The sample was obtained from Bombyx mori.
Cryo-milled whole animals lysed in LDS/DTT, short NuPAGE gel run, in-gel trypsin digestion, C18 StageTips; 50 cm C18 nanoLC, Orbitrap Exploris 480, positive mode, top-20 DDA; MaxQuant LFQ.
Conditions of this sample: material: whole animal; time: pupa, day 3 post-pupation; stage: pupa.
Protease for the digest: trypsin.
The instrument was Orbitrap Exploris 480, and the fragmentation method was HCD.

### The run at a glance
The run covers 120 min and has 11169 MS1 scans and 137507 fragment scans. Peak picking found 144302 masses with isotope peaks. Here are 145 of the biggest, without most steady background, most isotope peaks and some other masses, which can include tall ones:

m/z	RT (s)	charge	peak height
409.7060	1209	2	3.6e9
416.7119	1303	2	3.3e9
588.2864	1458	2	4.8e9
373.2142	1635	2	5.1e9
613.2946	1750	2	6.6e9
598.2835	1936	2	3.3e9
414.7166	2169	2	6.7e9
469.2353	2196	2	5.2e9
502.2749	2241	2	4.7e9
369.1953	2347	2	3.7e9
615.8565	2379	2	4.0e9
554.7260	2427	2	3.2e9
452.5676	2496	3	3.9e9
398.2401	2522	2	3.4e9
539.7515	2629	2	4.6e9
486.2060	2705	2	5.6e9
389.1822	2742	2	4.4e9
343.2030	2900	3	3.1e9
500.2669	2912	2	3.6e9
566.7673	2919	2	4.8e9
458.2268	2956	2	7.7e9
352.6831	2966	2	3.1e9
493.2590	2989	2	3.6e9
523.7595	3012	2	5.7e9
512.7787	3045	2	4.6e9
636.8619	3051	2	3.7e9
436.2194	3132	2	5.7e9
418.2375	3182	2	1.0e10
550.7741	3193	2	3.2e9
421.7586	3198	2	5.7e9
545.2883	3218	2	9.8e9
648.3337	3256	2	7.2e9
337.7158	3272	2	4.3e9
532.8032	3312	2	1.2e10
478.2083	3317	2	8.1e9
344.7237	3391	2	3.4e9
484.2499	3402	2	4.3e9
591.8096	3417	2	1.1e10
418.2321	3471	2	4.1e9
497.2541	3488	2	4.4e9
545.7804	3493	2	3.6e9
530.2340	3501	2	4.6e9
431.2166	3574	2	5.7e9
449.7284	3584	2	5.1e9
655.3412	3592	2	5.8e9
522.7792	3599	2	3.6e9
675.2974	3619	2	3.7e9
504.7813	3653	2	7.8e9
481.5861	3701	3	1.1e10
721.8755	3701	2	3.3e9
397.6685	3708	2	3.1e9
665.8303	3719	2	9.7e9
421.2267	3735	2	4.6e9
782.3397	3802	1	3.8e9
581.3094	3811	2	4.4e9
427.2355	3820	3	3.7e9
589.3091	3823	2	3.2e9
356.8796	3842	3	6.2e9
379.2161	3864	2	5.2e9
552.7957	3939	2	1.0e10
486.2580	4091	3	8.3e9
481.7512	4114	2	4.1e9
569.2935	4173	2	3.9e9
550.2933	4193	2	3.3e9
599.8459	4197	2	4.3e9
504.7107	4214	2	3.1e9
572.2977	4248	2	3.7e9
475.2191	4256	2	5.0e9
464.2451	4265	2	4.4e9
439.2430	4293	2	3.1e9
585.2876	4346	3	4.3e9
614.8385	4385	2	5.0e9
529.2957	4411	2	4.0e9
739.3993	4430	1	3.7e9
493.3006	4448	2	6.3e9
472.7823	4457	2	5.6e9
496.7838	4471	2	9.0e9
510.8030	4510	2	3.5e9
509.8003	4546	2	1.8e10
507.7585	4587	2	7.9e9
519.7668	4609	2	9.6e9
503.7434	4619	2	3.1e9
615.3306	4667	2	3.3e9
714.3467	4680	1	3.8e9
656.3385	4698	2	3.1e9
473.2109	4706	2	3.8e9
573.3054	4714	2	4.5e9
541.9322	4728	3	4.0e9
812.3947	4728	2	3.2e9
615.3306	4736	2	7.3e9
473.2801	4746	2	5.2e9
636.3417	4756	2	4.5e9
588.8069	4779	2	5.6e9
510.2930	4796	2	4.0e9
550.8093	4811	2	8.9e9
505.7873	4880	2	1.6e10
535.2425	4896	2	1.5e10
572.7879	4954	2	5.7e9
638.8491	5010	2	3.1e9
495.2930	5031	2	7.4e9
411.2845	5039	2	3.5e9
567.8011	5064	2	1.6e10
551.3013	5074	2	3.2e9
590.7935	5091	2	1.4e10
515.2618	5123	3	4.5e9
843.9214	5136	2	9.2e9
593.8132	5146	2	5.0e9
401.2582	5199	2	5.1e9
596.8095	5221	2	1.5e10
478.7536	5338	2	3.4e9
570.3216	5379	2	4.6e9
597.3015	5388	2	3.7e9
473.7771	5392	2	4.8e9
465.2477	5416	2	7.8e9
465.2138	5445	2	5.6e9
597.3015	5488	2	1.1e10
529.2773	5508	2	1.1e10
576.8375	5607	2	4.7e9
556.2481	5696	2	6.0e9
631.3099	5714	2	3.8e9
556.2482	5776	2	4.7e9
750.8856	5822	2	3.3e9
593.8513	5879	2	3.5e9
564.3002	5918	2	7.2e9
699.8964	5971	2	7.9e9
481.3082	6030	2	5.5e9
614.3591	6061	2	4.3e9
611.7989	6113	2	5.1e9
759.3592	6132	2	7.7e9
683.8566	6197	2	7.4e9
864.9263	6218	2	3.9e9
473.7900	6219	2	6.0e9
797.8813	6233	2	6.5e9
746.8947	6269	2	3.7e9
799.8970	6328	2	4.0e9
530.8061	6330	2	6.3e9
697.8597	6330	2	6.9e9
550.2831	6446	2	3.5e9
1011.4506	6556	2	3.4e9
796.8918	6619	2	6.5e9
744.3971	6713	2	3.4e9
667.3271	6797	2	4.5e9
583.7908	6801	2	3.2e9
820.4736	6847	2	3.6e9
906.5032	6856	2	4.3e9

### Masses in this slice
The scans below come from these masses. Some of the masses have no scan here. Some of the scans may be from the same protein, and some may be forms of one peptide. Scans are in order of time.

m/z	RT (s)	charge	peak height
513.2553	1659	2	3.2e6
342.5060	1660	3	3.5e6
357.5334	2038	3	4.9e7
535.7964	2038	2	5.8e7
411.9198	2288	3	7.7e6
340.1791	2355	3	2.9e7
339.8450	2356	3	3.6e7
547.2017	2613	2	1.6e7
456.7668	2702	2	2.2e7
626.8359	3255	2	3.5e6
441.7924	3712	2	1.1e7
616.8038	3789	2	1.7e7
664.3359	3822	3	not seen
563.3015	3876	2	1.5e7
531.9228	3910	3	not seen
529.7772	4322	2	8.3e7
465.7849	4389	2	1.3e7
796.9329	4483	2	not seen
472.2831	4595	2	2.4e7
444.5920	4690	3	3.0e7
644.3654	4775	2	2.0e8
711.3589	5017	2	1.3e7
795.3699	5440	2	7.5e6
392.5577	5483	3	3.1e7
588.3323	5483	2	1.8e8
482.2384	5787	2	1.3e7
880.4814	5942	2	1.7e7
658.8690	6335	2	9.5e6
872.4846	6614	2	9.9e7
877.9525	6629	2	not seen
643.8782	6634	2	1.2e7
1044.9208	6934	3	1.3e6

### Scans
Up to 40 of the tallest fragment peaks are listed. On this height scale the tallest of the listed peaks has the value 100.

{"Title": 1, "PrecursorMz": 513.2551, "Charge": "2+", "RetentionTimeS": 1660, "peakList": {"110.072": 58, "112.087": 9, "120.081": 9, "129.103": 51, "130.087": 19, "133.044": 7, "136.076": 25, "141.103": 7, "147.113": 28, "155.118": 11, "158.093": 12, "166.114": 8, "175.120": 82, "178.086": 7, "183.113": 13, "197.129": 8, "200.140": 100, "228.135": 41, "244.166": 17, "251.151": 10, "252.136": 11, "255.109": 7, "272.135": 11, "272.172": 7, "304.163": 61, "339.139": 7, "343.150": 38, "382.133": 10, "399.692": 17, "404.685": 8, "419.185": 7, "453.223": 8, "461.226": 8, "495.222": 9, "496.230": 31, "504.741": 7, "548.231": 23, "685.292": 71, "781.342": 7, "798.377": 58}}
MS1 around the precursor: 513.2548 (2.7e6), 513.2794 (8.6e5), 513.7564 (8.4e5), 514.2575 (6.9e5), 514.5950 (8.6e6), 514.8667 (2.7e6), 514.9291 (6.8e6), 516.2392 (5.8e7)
What it could be: {"NIIHEDER": "99%"}
Source protein: COP9 signalosome complex subunit 4 (A0A8R2R4I3)
Assigned peaks: imm(H) (110.072) | imm(R-NH3) (112.087) | y1-NH3 (158.093) | y1 (175.120) | a2 (200.140) | b2 (228.135) | int. IH (251.151) | y2 (304.163) | y5 2+ (343.150) | y6 2+ (399.692) | y3 (419.185) | int. IHED (495.222) | prec-NH3 2+ (504.741) | y4 (548.231) | y5 (685.292) | y6 (798.377)

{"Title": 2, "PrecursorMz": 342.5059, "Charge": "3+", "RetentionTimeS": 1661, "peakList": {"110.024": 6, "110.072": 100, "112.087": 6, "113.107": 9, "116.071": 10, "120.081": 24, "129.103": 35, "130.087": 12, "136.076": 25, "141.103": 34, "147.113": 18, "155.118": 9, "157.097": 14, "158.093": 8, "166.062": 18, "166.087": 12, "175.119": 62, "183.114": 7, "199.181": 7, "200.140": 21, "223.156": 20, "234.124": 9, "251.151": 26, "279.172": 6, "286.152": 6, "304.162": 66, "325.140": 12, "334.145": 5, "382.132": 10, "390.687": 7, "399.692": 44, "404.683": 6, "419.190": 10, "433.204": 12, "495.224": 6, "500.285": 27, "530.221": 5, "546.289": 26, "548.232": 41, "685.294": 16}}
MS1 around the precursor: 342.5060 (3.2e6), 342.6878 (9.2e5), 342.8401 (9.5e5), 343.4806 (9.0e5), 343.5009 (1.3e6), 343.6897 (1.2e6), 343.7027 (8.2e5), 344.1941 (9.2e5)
Same neutral mass as scan 1, in a different charge state and at about the same time. Shared peaks include scan 1's y1, y2, y3, y4, y5 and y6 2+.
What it could be: {"NIIHEDER": "99%"}
Source protein: COP9 signalosome complex subunit 4 (A0A8R2R4I3)
Assigned peaks: imm(H) (110.072) | imm(R-NH3) (112.087) | y1-NH3 (158.093) | y1 (175.119) | a2 (200.140) | int. IH-CO (223.156) | int. IH (251.151) | y2-H2O (286.152) | y2 (304.162) | y5-H2O 2+ (334.145) | y6-H2O 2+ (390.687) | y6 2+ (399.692) | y3 (419.190) | int. IHED (495.224) | y4-H2O (530.221) | y4 (548.232) | y5 (685.294)

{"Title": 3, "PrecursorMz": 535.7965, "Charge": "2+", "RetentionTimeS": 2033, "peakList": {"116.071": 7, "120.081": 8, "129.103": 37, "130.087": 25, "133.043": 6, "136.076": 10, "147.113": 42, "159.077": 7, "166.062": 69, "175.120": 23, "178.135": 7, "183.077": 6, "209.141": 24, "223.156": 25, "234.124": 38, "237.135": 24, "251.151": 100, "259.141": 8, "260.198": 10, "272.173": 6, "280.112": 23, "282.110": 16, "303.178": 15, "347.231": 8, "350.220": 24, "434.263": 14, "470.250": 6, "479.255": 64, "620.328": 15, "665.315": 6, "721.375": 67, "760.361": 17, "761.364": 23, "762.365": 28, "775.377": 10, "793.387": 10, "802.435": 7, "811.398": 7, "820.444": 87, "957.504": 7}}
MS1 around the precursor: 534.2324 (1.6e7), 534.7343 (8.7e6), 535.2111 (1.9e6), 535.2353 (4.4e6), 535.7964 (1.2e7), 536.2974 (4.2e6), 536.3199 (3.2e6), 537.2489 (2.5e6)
What it could be: {"IHVTGESSIK": "99%"}
Source protein: very-long-chain enoyl-CoA reductase (101742899, A0A8R1WJD8)
Assigned peaks: y1-H2O (129.103) | y1-NH3 (130.087) | y1 (147.113) | int. TG (159.077) | int. HV-CO (209.141) | a2 (223.156) | int. HV (237.135) | b2 (251.151) | y2 (260.198) | y3 (347.231) | b3 (350.220) | y4 (434.263) | y9-H2O 2+ (470.250) | y9 2+ (479.255) | y6 (620.328) | y7 (721.375) | b8-H2O (793.387) | y8-H2O (802.435) | b8 (811.398) | y8 (820.444) | y9 (957.504)

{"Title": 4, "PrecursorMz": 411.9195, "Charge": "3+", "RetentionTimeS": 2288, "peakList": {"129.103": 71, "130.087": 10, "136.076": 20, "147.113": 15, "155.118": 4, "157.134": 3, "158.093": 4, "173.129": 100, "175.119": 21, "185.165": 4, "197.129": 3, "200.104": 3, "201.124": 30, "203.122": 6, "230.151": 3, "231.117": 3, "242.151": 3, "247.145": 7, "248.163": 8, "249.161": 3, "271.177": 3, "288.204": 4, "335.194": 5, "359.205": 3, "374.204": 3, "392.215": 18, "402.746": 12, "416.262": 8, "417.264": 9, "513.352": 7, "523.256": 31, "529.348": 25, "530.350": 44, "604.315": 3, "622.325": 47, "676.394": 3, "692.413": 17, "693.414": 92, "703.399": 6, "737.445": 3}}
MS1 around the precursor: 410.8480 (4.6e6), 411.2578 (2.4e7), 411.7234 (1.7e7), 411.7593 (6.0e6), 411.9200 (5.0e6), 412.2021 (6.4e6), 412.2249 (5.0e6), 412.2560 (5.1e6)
What it could be: {"AQALLSHPLKR": "90%"}
Source protein: TRUD domain-containing protein (A0A8R2R3N1)
Assigned peaks: y1-NH3 (158.093) | y1 (175.119) | b2 (200.104) | y4 (513.352) | b7-H2O (703.399) | y6 (737.445)
Likely interfering peptide: SLVMGSTK, 2+, precursor 411.72. Ions: y1 (147.113) | b2 (201.124) | y3 (335.194) | y4 (392.215) | y5 (523.256) | y6 (622.325)

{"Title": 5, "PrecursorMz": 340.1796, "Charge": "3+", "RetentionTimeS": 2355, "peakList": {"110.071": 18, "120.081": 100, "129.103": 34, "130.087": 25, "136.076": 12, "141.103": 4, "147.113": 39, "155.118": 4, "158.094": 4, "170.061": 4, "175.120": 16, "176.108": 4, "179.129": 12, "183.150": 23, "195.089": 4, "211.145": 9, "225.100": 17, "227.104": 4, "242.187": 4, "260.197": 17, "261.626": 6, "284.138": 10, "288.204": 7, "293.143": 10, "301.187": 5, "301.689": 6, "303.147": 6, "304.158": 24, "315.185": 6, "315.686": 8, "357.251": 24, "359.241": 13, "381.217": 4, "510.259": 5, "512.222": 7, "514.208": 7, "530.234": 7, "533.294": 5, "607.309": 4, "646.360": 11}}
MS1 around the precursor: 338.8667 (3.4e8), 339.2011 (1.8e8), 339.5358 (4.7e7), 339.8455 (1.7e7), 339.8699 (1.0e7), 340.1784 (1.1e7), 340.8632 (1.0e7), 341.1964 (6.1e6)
What it could be: {"FSHGTMPLK picked at isotope +1": "99%"}
Source protein: very-long-chain enoyl-CoA reductase (101742899, A0A8R1WJD8)
Assigned peaks: imm(H) (110.071) | imm(F) (120.081) | y1-H2O (129.103) | y1-NH3 (130.087) | y1 (147.113) | y3 2+ (179.129) | int. PL-CO (183.150) | int. HG (195.089) | int. PL (211.145) | int. SH (225.100) | y2-H2O (242.187) | y2 (260.197) | y3 (357.251) | b5-H2O (512.222) | b5 (530.234) | y6 (646.360)

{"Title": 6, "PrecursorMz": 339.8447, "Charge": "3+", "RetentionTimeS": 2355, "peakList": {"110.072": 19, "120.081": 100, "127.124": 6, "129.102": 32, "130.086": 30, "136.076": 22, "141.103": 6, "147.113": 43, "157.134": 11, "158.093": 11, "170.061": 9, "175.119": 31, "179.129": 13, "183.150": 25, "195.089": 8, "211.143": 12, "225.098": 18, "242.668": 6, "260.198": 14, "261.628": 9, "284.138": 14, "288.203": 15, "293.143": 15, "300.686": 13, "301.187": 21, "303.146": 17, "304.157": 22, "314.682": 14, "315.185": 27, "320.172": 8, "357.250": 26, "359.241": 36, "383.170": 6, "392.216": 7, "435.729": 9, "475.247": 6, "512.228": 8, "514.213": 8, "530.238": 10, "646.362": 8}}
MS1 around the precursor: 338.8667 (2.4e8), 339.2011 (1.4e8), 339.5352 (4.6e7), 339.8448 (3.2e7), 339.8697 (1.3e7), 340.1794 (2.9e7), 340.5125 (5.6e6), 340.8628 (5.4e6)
What it could be: {"FSHGTMPLK": "99%"}
Source protein: very-long-chain enoyl-CoA reductase (101742899, A0A8R1WJD8)
Assigned peaks: imm(H) (110.072) | imm(F) (120.081) | y1-H2O (129.102) | y1-NH3 (130.086) | y1 (147.113) | y3 2+ (179.129) | int. PL-CO (183.150) | int. HG (195.089) | int. PL (211.143) | int. SH (225.098) | y2 (260.198) | y6-H2O 2+ (314.682) | y3 (357.250) | int. SHGT (383.170) | y7 2+ (392.216) | y8 2+ (435.729) | b5-H2O (512.228) | b5 (530.238) | y6 (646.362)

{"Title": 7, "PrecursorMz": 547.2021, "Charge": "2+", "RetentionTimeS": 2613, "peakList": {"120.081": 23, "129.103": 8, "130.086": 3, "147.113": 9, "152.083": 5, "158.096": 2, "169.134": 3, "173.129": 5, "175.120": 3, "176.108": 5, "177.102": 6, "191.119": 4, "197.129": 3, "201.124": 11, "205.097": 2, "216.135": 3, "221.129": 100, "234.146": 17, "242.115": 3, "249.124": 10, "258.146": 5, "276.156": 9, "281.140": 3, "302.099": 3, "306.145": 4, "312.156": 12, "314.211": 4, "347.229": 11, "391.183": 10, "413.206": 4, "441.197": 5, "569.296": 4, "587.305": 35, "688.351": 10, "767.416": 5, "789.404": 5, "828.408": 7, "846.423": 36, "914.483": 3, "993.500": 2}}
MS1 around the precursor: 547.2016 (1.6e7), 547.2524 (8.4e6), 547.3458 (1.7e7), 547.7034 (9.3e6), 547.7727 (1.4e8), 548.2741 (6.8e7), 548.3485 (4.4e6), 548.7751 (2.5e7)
What it could be: unassigned
A peptide near this m/z would explain some peaks: TFGTTPVDEK, 2+, precursor 547.77. Ions: y1 (147.113) | b2 (249.124) | y2 (276.156) | b3 (306.145) | y3 (391.183) | y5 (587.305) | y6 (688.351) | y7 (789.404) | y8 (846.423)

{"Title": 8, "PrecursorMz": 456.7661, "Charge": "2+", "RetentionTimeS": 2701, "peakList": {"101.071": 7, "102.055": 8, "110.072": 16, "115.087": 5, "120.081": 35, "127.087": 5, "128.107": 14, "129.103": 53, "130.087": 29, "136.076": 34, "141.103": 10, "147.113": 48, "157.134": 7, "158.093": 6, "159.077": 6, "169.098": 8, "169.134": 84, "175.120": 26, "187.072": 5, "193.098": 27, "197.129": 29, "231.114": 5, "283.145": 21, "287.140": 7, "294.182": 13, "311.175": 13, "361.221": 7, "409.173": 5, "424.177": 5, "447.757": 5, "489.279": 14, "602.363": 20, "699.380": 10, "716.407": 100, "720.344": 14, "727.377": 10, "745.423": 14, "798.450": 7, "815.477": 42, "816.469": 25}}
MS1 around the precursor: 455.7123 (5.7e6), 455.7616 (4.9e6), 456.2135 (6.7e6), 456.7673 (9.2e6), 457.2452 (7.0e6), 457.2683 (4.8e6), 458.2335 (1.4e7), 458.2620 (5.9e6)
What it could be: {"PVNLQSVR": "99%"}
Source protein: COP9 signalosome complex subunit 4 (A0A8R2R4I3)
Assigned peaks: imm(Q) (101.071) | y1-NH3 (158.093) | a2 (169.134) | y1 (175.120) | b2 (197.129) | b3 (311.175) | y3 (361.221) | y4 (489.279) | y5 (602.363) | y6-NH3 (699.380) | y6 (716.407) | y7-NH3 (798.450) | y7 (815.477)

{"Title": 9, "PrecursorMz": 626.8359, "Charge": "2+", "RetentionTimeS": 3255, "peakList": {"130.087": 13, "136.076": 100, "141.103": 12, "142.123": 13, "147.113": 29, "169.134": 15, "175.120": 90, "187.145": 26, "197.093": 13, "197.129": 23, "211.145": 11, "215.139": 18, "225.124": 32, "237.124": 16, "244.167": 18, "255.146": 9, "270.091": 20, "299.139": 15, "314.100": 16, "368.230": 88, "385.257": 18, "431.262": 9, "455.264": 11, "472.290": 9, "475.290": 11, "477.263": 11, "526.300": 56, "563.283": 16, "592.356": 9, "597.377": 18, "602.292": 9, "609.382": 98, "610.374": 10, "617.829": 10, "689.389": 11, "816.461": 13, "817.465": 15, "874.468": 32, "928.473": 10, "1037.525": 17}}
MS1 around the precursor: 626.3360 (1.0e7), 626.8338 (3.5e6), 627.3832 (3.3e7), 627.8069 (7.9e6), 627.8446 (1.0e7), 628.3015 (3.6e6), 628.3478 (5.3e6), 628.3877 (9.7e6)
What it could be: {"LTYGQDVNTLK picked at isotope +1": "99%"}
Source protein: Ryanodine receptor (A0A8R2M7J7)
Assigned peaks: y1-NH3 (130.087) | imm(Y) (136.076) | y1 (147.113) | a2 (187.145) | b2-H2O (197.129) | b2 (215.139) | y4 (475.290) | b5 (563.283) | prec-NH3 2+ (617.829) | y6 (689.389) | y8 (874.468) | y9 (1037.525)

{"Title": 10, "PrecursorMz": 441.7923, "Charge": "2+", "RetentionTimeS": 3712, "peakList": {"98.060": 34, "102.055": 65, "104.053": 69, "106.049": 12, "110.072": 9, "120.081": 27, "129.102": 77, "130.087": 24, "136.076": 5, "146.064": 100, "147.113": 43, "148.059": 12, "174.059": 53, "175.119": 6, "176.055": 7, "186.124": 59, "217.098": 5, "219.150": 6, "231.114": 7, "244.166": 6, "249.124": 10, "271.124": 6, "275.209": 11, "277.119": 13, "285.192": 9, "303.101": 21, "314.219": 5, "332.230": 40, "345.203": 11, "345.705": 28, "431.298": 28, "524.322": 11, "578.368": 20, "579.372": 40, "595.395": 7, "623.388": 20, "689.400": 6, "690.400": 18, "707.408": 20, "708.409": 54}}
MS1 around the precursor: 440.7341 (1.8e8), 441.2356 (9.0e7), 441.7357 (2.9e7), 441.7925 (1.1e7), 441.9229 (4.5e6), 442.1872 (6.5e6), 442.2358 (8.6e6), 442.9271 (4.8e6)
What it could be: no reliable match

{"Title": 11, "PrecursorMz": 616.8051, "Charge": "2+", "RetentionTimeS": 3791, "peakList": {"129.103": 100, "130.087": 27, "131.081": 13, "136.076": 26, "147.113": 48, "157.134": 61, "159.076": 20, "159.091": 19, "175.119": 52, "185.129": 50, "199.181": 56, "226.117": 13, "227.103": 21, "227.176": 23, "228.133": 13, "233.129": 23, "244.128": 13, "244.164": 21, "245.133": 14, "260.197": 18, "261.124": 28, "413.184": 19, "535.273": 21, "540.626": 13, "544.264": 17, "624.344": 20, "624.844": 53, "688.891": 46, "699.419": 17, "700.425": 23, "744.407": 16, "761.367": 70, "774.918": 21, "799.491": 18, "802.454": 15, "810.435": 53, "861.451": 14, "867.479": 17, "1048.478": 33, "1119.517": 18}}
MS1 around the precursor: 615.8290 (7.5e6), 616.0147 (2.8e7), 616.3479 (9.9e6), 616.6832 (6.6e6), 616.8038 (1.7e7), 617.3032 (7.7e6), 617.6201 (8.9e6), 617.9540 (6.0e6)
What it could be: {"IASAEPEWMAK": "99%"}
Source protein: COP9 signalosome complex subunit 4 (A0A8R2R4I3)
Assigned peaks: y1-H2O (129.103) | y1-NH3 (130.087) | y1 (147.113) | a2 (157.134) | imm(W) (159.091) | b2 (185.129) | a3 (244.164) | int. PEW (413.184) | y4 (535.273) | y6 (761.367) | y9 (1048.478) | y10 (1119.517)

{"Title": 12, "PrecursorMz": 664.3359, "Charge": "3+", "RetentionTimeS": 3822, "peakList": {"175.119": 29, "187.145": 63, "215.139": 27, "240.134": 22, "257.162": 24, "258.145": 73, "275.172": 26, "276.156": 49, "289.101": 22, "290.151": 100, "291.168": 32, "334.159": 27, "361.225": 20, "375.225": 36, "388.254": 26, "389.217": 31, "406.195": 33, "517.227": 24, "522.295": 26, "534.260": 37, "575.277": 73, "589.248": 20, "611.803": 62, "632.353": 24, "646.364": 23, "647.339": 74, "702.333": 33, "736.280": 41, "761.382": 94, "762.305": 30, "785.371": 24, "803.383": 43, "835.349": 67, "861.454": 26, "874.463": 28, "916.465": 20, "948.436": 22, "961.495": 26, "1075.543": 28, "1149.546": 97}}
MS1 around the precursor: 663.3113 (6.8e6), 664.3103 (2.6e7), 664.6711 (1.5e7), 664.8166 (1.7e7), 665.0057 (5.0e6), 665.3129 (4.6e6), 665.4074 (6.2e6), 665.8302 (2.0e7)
What it could be: {"TLKDEDTLNSLNIQDGSK": "99%"}
Source protein: very-long-chain enoyl-CoA reductase (101742899, A0A8R1WJD8)
Assigned peaks: a2 (187.145) | b2 (215.139) | y3 (291.168) | y4 (406.195) | y5-NH3 (517.227) | y5 (534.260) | y6 (647.339) | b6 (702.333) | y7 (761.382) | b7-H2O (785.371) | b7 (803.383) | y8 (874.463) | b8 (916.465) | y9 (961.495) | y10 (1075.543)

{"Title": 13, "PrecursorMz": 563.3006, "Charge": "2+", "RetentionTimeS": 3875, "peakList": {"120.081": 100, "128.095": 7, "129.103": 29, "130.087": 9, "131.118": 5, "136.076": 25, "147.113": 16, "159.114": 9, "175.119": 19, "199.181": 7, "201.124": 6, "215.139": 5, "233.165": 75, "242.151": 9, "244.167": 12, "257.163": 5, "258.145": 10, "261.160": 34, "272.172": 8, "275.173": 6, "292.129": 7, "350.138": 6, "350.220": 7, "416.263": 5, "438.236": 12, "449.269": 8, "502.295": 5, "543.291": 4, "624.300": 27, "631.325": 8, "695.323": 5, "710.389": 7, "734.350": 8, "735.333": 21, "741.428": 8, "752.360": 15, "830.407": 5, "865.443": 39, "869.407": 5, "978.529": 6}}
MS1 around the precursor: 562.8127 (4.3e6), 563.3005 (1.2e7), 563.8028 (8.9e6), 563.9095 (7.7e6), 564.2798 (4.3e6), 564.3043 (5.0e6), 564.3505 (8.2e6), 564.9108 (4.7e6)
What it could be: {"FLLQGEYQK": "99%"}
Source protein: TRUD domain-containing protein (A0A8R2R3N1)
Assigned peaks: imm(F) (120.081) | y1-H2O (129.103) | y1-NH3 (130.087) | imm(Y) (136.076) | y1 (147.113) | a2 (233.165) | int. LQ (242.151) | y2-H2O (257.163) | y2-NH3 (258.145) | b2 (261.160) | y2 (275.173) | int. YQ (292.129) | int. GEY (350.138) | y3 (438.236) | y5 (624.300) | y6-H2O (734.350) | y6-NH3 (735.333) | y6 (752.360) | y7 (865.443) | y8 (978.529)

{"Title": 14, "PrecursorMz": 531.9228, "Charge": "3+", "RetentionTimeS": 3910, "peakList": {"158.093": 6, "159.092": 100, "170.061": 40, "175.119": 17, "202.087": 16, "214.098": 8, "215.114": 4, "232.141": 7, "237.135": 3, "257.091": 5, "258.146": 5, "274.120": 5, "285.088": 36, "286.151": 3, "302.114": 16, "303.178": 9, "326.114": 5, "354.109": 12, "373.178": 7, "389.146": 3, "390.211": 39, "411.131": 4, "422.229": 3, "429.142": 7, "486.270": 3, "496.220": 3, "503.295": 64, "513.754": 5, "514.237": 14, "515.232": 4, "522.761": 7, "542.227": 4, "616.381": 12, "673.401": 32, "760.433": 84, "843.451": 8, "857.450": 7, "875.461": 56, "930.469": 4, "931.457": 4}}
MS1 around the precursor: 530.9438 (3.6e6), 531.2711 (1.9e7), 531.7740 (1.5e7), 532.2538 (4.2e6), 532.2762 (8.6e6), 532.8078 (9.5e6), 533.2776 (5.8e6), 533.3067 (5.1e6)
What it could be: {"FGTQADMPTYHIGR": "60%", "anything else": "40%"}
Source protein: TRUD domain-containing protein (A0A8R2R3N1), if the peptide is right
Assigned peaks: y1-NH3 (158.093) | y1 (175.119) | y2-NH3 (215.114) | y2 (232.141) | y7 2+ (422.229) | y7 (843.451)
Likely interfering peptide: WDSGIISAGR, 2+, precursor 531.27. Ions: b2 (302.114) | y3 (303.178) | b3 (389.146) | y4 (390.211) | y5 (503.295) | y6 (616.381) | y7 (673.401) | y8 (760.433) | y9 (875.461)

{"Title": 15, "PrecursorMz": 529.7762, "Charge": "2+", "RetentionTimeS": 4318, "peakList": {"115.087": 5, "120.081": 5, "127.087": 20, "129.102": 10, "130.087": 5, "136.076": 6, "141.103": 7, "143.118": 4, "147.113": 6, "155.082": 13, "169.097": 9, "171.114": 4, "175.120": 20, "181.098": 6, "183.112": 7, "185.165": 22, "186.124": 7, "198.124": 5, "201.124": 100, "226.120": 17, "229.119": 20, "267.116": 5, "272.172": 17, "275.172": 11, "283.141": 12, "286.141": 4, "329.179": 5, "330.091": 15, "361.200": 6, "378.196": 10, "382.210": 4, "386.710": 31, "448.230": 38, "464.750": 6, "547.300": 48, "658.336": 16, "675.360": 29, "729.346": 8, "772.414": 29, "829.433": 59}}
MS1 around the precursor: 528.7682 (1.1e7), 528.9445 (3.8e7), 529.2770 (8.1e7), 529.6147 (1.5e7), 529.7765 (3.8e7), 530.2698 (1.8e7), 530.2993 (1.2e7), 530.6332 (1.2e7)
What it could be: {"DLGPQVSWR picked at isotope +1": "99%"}
Source protein: very-long-chain enoyl-CoA reductase (101742899, A0A8R1WJD8)
Assigned peaks: int. GP-CO (127.087) | int. LG-CO (143.118) | int. GP (155.082) | int. LG (171.114) | y1 (175.120) | int. PQ-CO (198.124) | a2 (201.124) | int. PQ (226.120) | b2 (229.119) | int. GPQ (283.141) | b3 (286.141) | y5-H2O 2+ (329.179) | y2 (361.200) | y6-NH3 2+ (378.196) | int. GPQV (382.210) | y6 2+ (386.710) | y3 (448.230) | y4 (547.300) | y5-NH3 (658.336) | y5 (675.360) | y6 (772.414) | y7 (829.433)

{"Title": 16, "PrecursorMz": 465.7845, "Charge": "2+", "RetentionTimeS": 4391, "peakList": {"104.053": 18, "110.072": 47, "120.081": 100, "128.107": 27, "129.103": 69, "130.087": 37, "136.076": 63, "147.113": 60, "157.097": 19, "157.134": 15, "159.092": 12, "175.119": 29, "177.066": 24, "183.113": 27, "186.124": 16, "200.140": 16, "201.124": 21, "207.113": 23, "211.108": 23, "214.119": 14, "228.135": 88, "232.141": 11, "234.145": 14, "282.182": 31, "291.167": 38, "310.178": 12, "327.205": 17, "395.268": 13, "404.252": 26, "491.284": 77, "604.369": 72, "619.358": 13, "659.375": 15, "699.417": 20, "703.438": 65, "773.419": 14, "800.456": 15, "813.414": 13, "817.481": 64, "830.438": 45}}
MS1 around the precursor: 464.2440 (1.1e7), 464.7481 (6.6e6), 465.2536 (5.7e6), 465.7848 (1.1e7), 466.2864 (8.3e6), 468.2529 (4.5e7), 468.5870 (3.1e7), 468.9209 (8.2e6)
What it could be: {"INVLSLGSK": "99%"}
Source protein: TRUD domain-containing protein (A0A8R2R3N1)
Assigned peaks: y1-H2O (129.103) | y1-NH3 (130.087) | y1 (147.113) | int. LS-H2O (183.113) | int. NV-CO (186.124) | a2 (200.140) | int. LS (201.124) | b2-NH3 (211.108) | int. NV (214.119) | b2 (228.135) | y2 (234.145) | y3 (291.167) | b3-NH3 (310.178) | b3 (327.205) | y4 (404.252) | y5 (491.284) | y6 (604.369) | y7 (703.438) | y8-NH3 (800.456) | y8 (817.481)

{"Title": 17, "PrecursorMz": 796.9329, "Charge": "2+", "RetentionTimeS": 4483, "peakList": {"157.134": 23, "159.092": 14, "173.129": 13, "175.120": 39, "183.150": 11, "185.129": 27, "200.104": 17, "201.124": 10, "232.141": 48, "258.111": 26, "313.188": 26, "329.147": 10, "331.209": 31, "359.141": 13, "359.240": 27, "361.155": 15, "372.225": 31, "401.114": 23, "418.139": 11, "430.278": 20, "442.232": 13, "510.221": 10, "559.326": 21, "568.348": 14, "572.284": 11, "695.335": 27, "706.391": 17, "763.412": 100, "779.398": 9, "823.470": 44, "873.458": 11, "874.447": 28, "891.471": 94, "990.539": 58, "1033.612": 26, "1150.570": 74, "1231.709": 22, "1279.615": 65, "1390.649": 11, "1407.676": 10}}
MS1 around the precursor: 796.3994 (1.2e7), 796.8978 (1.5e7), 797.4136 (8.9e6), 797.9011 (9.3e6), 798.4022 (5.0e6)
What it could be: {"SLC(+57.02)PTPIPSAPVPQK picked at isotope +1": "90%"}
Source protein: Nucleoporin NUP53 (101742780, A0A8R2AHK3)
Assigned peaks: a2 (173.129) | b2 (201.124) | b3 (361.155) | y3 (372.225) | y5 (568.348) | y8 (823.470) | y10 (1033.612) | y12 (1231.709)

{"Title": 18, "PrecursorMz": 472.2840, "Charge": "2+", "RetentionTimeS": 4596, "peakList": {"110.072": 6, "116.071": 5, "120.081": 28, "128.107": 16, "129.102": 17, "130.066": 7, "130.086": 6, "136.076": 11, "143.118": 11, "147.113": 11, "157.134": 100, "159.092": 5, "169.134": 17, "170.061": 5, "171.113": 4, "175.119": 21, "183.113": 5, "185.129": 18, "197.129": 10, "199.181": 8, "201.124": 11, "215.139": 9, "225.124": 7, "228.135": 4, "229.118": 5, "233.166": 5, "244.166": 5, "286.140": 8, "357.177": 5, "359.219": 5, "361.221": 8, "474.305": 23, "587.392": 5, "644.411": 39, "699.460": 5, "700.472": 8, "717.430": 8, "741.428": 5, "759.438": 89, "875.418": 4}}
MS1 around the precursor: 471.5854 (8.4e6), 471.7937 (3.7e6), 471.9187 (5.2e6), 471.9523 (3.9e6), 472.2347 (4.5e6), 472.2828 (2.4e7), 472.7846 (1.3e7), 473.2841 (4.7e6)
What it could be: {"AIDGILSVR": "99%"}
Source protein: TRUD domain-containing protein (A0A8R2R3N1)
Assigned peaks: int. GI-CO (143.118) | a2 (157.134) | int. GI (171.113) | y1 (175.119) | int. LS-H2O (183.113) | b2 (185.129) | int. LS (201.124) | int. ID (229.118) | int. IDG (286.140) | b4 (357.177) | y3 (361.221) | y4 (474.305) | y5 (587.392) | y6 (644.411) | y7-H2O (741.428) | y7 (759.438)

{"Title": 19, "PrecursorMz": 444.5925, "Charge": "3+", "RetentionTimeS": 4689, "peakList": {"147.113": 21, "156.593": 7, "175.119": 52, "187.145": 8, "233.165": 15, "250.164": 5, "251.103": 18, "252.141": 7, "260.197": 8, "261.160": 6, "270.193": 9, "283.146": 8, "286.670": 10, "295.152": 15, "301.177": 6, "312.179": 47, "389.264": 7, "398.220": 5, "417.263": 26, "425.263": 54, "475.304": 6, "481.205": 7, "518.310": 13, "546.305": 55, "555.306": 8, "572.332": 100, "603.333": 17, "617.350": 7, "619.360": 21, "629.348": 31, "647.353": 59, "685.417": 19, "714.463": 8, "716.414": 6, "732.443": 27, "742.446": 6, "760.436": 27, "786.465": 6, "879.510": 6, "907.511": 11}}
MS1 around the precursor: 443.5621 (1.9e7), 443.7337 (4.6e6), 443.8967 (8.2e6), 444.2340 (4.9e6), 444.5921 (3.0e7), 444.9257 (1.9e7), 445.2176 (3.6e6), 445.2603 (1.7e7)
What it could be: {"RLFETLFIHR": "99%"}
Source protein: very-long-chain enoyl-CoA reductase (101742899, A0A8R1WJD8)
Assigned peaks: y2 2+ (156.593) | y1 (175.119) | int. LF-CO (233.165) | int. LF (261.160) | b2 (270.193) | y4 2+ (286.670) | y2-NH3 (295.152) | y2 (312.179) | a3 (389.264) | int. FIH (398.220) | b3 (417.263) | y3 (425.263) | a4 (518.310) | b4 (546.305) | y4-NH3 (555.306) | y4 (572.332) | a5 (619.360) | b5-H2O (629.348) | b5 (647.353) | y5 (685.417) | a6 (732.443) | b6 (760.436) | y6 (786.465) | a7 (879.510) | b7 (907.511)

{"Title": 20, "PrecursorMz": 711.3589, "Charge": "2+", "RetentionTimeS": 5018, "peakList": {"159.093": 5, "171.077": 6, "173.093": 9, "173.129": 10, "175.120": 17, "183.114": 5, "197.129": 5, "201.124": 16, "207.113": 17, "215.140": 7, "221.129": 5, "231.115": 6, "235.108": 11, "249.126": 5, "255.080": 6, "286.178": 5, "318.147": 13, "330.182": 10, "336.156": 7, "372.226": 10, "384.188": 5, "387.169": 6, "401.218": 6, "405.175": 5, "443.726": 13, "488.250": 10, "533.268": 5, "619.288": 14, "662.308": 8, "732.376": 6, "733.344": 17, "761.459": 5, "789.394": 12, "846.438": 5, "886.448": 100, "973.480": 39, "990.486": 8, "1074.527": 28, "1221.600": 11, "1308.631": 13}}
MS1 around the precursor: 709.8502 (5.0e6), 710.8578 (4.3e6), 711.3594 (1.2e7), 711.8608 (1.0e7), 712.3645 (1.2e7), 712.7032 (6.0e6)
What it could be: {"ISFTSPGIMSPER": "99%"}
Source protein: Nucleoporin NUP53 (101742780, A0A8R2AHK3)
Assigned peaks: a2 (173.129) | y1 (175.120) | b2-H2O (183.114) | b2 (201.124) | int. SF-CO (207.113) | int. FT-CO (221.129) | int. FT-H2O (231.115) | int. SF (235.108) | int. FT (249.126) | int. SFT-H2O (318.147) | b3-H2O (330.182) | int. SFT (336.156) | y3-NH3 (384.188) | y3 (401.218) | y8 2+ (443.726) | y4 (488.250) | y5 (619.288) | y6 (732.376) | y7 (789.394) | y8 (886.448) | y9 (973.480) | y10 (1074.527) | y11 (1221.600) | y12 (1308.631)

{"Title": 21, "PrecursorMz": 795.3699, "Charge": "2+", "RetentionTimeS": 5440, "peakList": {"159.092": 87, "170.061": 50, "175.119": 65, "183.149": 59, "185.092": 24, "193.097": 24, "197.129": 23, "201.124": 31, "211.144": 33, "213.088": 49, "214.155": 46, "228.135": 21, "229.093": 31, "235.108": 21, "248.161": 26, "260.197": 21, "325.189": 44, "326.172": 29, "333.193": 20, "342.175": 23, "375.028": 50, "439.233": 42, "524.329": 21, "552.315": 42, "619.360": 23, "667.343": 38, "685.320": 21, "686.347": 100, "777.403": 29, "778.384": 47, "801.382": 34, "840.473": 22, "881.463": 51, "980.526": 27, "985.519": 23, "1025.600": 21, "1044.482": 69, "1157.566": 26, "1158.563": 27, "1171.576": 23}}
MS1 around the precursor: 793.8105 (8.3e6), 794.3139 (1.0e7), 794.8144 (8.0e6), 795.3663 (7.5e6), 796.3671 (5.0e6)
What it could be: {"GYPDLGWDPVEGER": "90%"}
Source protein: Ryanodine receptor (A0A8R2M7J7)
Assigned peaks: imm(W) (159.092) | y1 (175.119) | a2 (193.097) | int. PDL (326.172) | y12 2+ (685.320) | y6 (686.347) | y7 (801.382) | y9 (1044.482) | y10 (1157.566) | y10 13C (1158.563)

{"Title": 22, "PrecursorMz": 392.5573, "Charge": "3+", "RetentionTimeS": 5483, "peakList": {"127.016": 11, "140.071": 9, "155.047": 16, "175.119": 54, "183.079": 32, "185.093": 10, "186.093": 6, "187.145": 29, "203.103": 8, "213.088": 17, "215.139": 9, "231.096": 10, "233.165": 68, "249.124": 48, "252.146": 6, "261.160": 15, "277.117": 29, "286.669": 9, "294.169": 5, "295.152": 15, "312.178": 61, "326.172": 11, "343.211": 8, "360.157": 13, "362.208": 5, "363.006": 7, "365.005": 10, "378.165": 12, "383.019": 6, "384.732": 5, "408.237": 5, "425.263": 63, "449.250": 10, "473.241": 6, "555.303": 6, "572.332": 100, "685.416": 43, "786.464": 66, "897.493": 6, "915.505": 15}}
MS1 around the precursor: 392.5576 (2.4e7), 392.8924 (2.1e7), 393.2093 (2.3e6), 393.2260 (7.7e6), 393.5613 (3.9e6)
Against scan 19, this peptide measures about 156.11 Da lighter. Shared peaks include scan 19's y1, y2, y3, y4, y4 2+, y5 and y6. Shifted by that mass: scan 19's b3 to 261.160 (b2 here).
What it could be: {"LFETLFIHR": "99%"}
Source protein: very-long-chain enoyl-CoA reductase (101742899, A0A8R1WJD8)
Assigned peaks: y1 (175.119) | int. TL-CO (187.145) | int. ET-CO (203.103) | int. ET-H2O (213.088) | int. TL (215.139) | int. ET (231.096) | a2 (233.165) | int. FE-CO (249.124) | b2 (261.160) | int. FE (277.117) | y4 2+ (286.669) | y2-H2O (294.169) | y2-NH3 (295.152) | y2 (312.178) | y5 2+ (343.211) | int. FET-H2O (360.157) | a3 (362.208) | int. FET (378.165) | y6-H2O 2+ (384.732) | y3-NH3 (408.237) | y3 (425.263) | y7-H2O 2+ (449.250) | b4-H2O (473.241) | y4-NH3 (555.303) | y4 (572.332) | y5 (685.416) | y6 (786.464) | y7-H2O (897.493) | y7 (915.505)

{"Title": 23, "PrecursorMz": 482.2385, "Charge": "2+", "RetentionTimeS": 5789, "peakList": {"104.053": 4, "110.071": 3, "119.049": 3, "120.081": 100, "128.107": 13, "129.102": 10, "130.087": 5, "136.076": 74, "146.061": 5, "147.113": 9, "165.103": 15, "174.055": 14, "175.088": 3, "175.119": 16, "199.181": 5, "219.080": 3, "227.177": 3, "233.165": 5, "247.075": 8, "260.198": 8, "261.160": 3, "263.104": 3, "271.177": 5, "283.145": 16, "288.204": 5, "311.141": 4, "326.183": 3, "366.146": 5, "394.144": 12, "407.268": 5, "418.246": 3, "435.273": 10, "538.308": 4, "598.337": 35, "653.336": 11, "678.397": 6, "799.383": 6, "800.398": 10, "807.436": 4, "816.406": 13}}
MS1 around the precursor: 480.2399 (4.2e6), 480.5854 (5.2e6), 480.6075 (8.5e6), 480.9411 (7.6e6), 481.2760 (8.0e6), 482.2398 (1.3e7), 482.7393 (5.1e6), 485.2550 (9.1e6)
What it could be: {"YFDMFLK": "99%"}
Source protein: Ryanodine receptor (A0A8R2M7J7)
Assigned peaks: imm(M) (104.053) | imm(F) (120.081) | y1-H2O (129.102) | y1-NH3 (130.087) | imm(Y) (136.076) | y1 (147.113) | int. DM-CO (219.080) | int. FL-CO (233.165) | int. DM (247.075) | y2 (260.198) | int. FL (261.160) | int. FD (263.104) | a2 (283.145) | b2 (311.141) | int. FDM (394.144) | y3 (407.268) | y4 (538.308) | y5 (653.336) | y6 (800.398)

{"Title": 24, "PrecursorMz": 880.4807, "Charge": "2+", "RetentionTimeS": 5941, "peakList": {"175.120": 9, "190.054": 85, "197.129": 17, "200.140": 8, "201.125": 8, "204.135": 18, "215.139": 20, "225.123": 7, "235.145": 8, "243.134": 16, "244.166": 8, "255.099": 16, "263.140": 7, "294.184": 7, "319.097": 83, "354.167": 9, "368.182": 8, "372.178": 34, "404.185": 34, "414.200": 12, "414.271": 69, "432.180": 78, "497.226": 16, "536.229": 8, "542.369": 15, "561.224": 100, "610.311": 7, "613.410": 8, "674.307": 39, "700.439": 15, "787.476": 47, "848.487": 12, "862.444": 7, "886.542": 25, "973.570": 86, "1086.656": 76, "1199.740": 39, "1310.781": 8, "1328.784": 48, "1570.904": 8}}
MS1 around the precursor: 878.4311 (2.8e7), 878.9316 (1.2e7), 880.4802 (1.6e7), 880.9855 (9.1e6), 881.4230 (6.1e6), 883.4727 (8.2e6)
What it could be: {"(+42.01)-M(+15.99)EIEILSVSSAKPLGK": "99%"}
Source protein: very-long-chain enoyl-CoA reductase (101742899, A0A8R1WJD8)
Assigned peaks: b1 (190.054) | int. AK (200.140) | int. LS (201.125) | y2 (204.135) | int. EI-CO (215.139) | int. EI-H2O (225.123) | int. EI (243.134) | b2-CH4SO (255.099) | b2 (319.097) | int. EIE-H2O (354.167) | b3-CH4SO (368.182) | int. EIE (372.178) | a3 (404.185) | y4 (414.271) | b3 (432.180) | b4-CH4SO (497.226) | y5 (542.369) | b4 (561.224) | b5-CH4SO (610.311) | y6 (613.410) | b5 (674.307) | y7 (700.439) | y8 (787.476) | prec-CH4SO 2+ (848.487) | y9 (886.542) | y10 (973.570) | y11 (1086.656) | y12 (1199.740) | y13-H2O (1310.781) | y13 (1328.784) | y15 (1570.904)

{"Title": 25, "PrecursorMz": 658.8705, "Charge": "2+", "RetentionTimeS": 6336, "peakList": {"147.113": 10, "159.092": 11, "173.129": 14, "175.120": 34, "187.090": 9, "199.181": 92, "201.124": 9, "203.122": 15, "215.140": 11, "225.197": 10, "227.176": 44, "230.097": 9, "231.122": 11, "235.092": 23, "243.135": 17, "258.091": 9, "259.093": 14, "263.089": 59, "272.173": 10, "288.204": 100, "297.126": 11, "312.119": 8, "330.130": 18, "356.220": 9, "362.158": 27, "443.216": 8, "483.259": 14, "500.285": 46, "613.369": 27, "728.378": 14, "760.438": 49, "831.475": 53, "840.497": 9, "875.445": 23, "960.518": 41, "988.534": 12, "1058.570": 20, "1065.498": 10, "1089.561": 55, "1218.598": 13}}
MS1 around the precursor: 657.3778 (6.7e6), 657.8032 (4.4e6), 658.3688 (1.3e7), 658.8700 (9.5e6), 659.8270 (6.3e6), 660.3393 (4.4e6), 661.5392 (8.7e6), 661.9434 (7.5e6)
What it could be: {"LLEEAFLPDLR picked at isotope +1": "99%"}
Source protein: Ryanodine receptor (A0A8R2M7J7)
Assigned peaks: y1 (175.120) | a2 (199.181) | int. LE-CO (215.140) | b2 (227.176) | int. LE (243.135) | int. EE (259.093) | y2 (288.204) | int. EEA-H2O (312.119) | int. EEA (330.130) | b3 (356.220) | int. LEEA (443.216) | y4-NH3 (483.259) | y4 (500.285) | y5 (613.369) | y6 (760.438) | y7 (831.475) | y8 (960.518) | y9 (1089.561)

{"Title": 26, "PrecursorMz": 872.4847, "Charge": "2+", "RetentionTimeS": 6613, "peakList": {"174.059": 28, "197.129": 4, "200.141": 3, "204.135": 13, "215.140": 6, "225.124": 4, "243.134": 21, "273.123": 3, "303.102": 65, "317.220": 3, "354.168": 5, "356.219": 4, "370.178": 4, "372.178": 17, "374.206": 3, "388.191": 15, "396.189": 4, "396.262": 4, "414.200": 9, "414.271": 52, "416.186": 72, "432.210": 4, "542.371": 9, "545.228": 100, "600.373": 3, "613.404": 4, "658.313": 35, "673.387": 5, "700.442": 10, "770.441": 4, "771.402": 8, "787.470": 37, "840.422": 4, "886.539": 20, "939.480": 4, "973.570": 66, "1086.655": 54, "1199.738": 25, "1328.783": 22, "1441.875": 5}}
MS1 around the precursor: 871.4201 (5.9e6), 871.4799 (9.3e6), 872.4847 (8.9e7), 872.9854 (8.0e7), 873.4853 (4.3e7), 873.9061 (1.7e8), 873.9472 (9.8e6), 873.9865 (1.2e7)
Against scan 24, the neutral mass is about 15.99 Da lighter. Shared peaks include that scan's y6, y7, y8, y9, y10, y11, y12 and y13. Moved by the same mass: that scan's b1 to 174.059, b2 to 303.102, b3 to 416.186, b4 to 545.228, b5 to 658.313.
What it could be: {"(+42.01)-MEIEILSVSSAKPLGK": "99%"}
Source protein: very-long-chain enoyl-CoA reductase (101742899, A0A8R1WJD8)
Assigned peaks: b1 (174.059) | int. AK (200.141) | y2 (204.135) | int. EI-CO (215.140) | int. EI-H2O (225.124) | int. EI (243.134) | b2 (303.102) | y3 (317.220) | int. EIE-H2O (354.168) | int. IEI (356.219) | int. EIE (372.178) | int. SSAK (374.206) | a3 (388.191) | y4-H2O (396.262) | y4 (414.271) | b3 (416.186) | y5 (542.371) | b4 (545.228) | y12 2+ (600.373) | y6 (613.404) | b5 (658.313) | y7 (700.442) | y8-NH3 (770.441) | b6 (771.402) | y8 (787.470) | b7-H2O (840.422) | y9 (886.539) | b8-H2O (939.480) | y10 (973.570) | y11 (1086.655) | y12 (1199.738) | y13 (1328.783) | y14 (1441.875)

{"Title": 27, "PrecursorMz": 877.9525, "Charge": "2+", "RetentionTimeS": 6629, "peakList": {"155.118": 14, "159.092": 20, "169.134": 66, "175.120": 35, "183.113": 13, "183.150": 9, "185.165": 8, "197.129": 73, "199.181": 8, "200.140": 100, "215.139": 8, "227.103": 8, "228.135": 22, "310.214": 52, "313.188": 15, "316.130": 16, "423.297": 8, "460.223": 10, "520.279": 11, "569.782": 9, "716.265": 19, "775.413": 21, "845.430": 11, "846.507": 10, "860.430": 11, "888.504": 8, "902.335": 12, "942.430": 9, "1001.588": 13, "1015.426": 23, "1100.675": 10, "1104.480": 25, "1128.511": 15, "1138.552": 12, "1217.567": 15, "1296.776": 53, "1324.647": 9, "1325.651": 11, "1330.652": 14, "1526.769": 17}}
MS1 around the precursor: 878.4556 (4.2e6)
What it could be: unknown

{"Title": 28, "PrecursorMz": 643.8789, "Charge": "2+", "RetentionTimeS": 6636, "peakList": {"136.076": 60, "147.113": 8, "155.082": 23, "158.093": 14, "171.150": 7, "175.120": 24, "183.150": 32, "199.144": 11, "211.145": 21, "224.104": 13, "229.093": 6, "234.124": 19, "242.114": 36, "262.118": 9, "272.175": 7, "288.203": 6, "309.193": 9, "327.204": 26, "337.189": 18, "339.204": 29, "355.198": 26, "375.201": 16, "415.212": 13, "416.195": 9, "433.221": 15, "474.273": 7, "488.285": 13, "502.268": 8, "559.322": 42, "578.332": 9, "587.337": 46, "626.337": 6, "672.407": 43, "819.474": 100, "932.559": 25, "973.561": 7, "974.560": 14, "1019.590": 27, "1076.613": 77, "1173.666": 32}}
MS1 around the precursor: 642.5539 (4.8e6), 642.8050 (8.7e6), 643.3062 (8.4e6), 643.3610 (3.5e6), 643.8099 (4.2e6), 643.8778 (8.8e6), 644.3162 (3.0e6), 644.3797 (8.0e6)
What it could be: {"IPGSIFLALAER": "99%"}
Source protein: Phospholipid/glycerol acyltransferase domain-containing protein (A0A8R2G9W9)
Assigned peaks: int. PG (155.082) | y1-NH3 (158.093) | y1 (175.120) | a2 (183.150) | b2 (211.145) | int. PGS-H2O (224.104) | int. PGS (242.114) | a4 (327.204) | b4-H2O (337.189) | b4 (355.198) | y3 (375.201) | y4 (488.285) | int. PGSIF (502.268) | y5 (559.322) | y11-H2O 2+ (578.332) | y11 2+ (587.337) | y6 (672.407) | y7 (819.474) | y8 (932.559) | y9 (1019.590) | y10 (1076.613) | y11 (1173.666)

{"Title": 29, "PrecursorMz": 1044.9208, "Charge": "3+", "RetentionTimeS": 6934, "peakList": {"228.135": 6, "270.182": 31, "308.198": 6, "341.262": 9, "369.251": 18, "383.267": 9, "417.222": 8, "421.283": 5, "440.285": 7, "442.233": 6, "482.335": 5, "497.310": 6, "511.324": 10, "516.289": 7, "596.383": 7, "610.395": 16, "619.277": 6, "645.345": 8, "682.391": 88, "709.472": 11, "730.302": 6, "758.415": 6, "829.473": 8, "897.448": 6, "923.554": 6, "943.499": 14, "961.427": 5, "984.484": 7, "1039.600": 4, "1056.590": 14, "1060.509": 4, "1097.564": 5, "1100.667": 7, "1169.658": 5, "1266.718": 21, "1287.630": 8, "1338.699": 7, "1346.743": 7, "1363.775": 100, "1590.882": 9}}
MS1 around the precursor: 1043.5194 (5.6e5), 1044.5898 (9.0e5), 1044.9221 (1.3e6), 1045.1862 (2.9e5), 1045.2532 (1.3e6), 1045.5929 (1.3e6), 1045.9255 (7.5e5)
What it could be: none found
A peptide near this m/z would explain some peaks: VVAVIGAVVDVQFEDNLPPILNALEVQNR, 3+, precursor 1044.58. Ions: b3 (270.182) | b4 (369.251) | y3 (417.222) | b5 (482.335) | y4 (516.289) | b7 (610.395) | y6 (758.415) | b10 (923.554) | y8 (943.499) | y10 (1169.658) | y11 (1266.718) | y12 (1363.775)

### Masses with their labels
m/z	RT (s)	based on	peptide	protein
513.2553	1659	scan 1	NIIHEDER	COP9 signalosome complex subunit 4 (A0A8R2R4I3)
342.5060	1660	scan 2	NIIHEDER	COP9 signalosome complex subunit 4 (A0A8R2R4I3)
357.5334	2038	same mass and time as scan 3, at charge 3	IHVTGESSIK	very-long-chain enoyl-CoA reductase (A0A8R1WJD8)
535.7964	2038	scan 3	IHVTGESSIK	very-long-chain enoyl-CoA reductase (A0A8R1WJD8)
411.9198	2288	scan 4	AQALLSHPLKR	TRUD domain-containing protein (A0A8R2R3N1)
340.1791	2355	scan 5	FSHGTMPLK picked at isotope +1	very-long-chain enoyl-CoA reductase (A0A8R1WJD8)
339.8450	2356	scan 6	FSHGTMPLK	very-long-chain enoyl-CoA reductase (A0A8R1WJD8)
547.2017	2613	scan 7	no label	-
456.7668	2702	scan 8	PVNLQSVR	COP9 signalosome complex subunit 4 (A0A8R2R4I3)
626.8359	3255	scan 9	LTYGQDVNTLK picked at isotope +1	Ryanodine receptor (A0A8R2M7J7)
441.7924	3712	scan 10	no label	-
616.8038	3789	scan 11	IASAEPEWMAK	COP9 signalosome complex subunit 4 (A0A8R2R4I3)
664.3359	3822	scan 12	TLKDEDTLNSLNIQDGSK	very-long-chain enoyl-CoA reductase (A0A8R1WJD8)
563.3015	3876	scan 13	FLLQGEYQK	TRUD domain-containing protein (A0A8R2R3N1)
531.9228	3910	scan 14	FGTQADMPTYHIGR (uncertain)	TRUD domain-containing protein (A0A8R2R3N1), if the peptide is right
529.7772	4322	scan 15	DLGPQVSWR picked at isotope +1	very-long-chain enoyl-CoA reductase (A0A8R1WJD8)
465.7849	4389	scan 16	INVLSLGSK	TRUD domain-containing protein (A0A8R2R3N1)
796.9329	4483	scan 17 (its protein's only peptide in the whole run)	SLC(+57.02)PTPIPSAPVPQK picked at isotope +1	Nucleoporin NUP53 (A0A8R2AHK3) (rests on one peptide)
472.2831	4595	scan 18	AIDGILSVR	TRUD domain-containing protein (A0A8R2R3N1)
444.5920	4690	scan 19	RLFETLFIHR	very-long-chain enoyl-CoA reductase (A0A8R1WJD8)
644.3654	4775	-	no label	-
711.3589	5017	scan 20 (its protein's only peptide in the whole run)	ISFTSPGIMSPER	Nucleoporin NUP53 (A0A8R2AHK3) (rests on one peptide)
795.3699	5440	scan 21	GYPDLGWDPVEGER	Ryanodine receptor (A0A8R2M7J7)
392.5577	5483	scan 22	LFETLFIHR	very-long-chain enoyl-CoA reductase (A0A8R1WJD8)
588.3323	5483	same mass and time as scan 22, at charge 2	LFETLFIHR	very-long-chain enoyl-CoA reductase (A0A8R1WJD8)
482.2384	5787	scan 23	YFDMFLK	Ryanodine receptor (A0A8R2M7J7)
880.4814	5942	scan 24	(+42.01)-M(+15.99)EIEILSVSSAKPLGK	very-long-chain enoyl-CoA reductase (A0A8R1WJD8)
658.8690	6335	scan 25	LLEEAFLPDLR picked at isotope +1	Ryanodine receptor (A0A8R2M7J7)
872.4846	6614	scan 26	(+42.01)-MEIEILSVSSAKPLGK	very-long-chain enoyl-CoA reductase (A0A8R1WJD8)
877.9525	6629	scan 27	no label	-
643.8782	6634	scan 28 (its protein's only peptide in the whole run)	IPGSIFLALAER	Phospholipid/glycerol acyltransferase domain-containing protein (A0A8R2G9W9) (rests on one peptide)
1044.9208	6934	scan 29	no label	-

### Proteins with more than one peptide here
- Scans 1, 2, 8 and 11: 3 peptides of COP9 signalosome complex subunit 4 (A0A8R2R4I3). These scans cover residues 2-9, 218-225 and 391-401 of its 409 residues.
- Scans 3, 5, 6, 12, 15, 19, 22, 24 and 26: 7 peptides of very-long-chain enoyl-CoA reductase (101742899, A0A8R1WJD8). These scans cover residues 1-26, 55-72, 77-85 and 135-153 of its 300 residues.
- Scans 4, 13, 16 and 18: 4 peptides of TRUD domain-containing protein (A0A8R2R3N1). These scans cover residues 135-143, 350-367 and 659-669 of its 680 residues. Scan 14 may belong here too.
- Scans 9, 21, 23 and 25: 4 peptides of Ryanodine receptor (A0A8R2M7J7). These scans cover residues 1239-1249, 2438-2451, 2656-2666 and 4236-4242 of its 5167 residues.
- Scans 17 and 20: 2 peptides of Nucleoporin NUP53 (101742780, A0A8R2AHK3). These scans cover residues 244-256 and 263-277 of its 292 residues.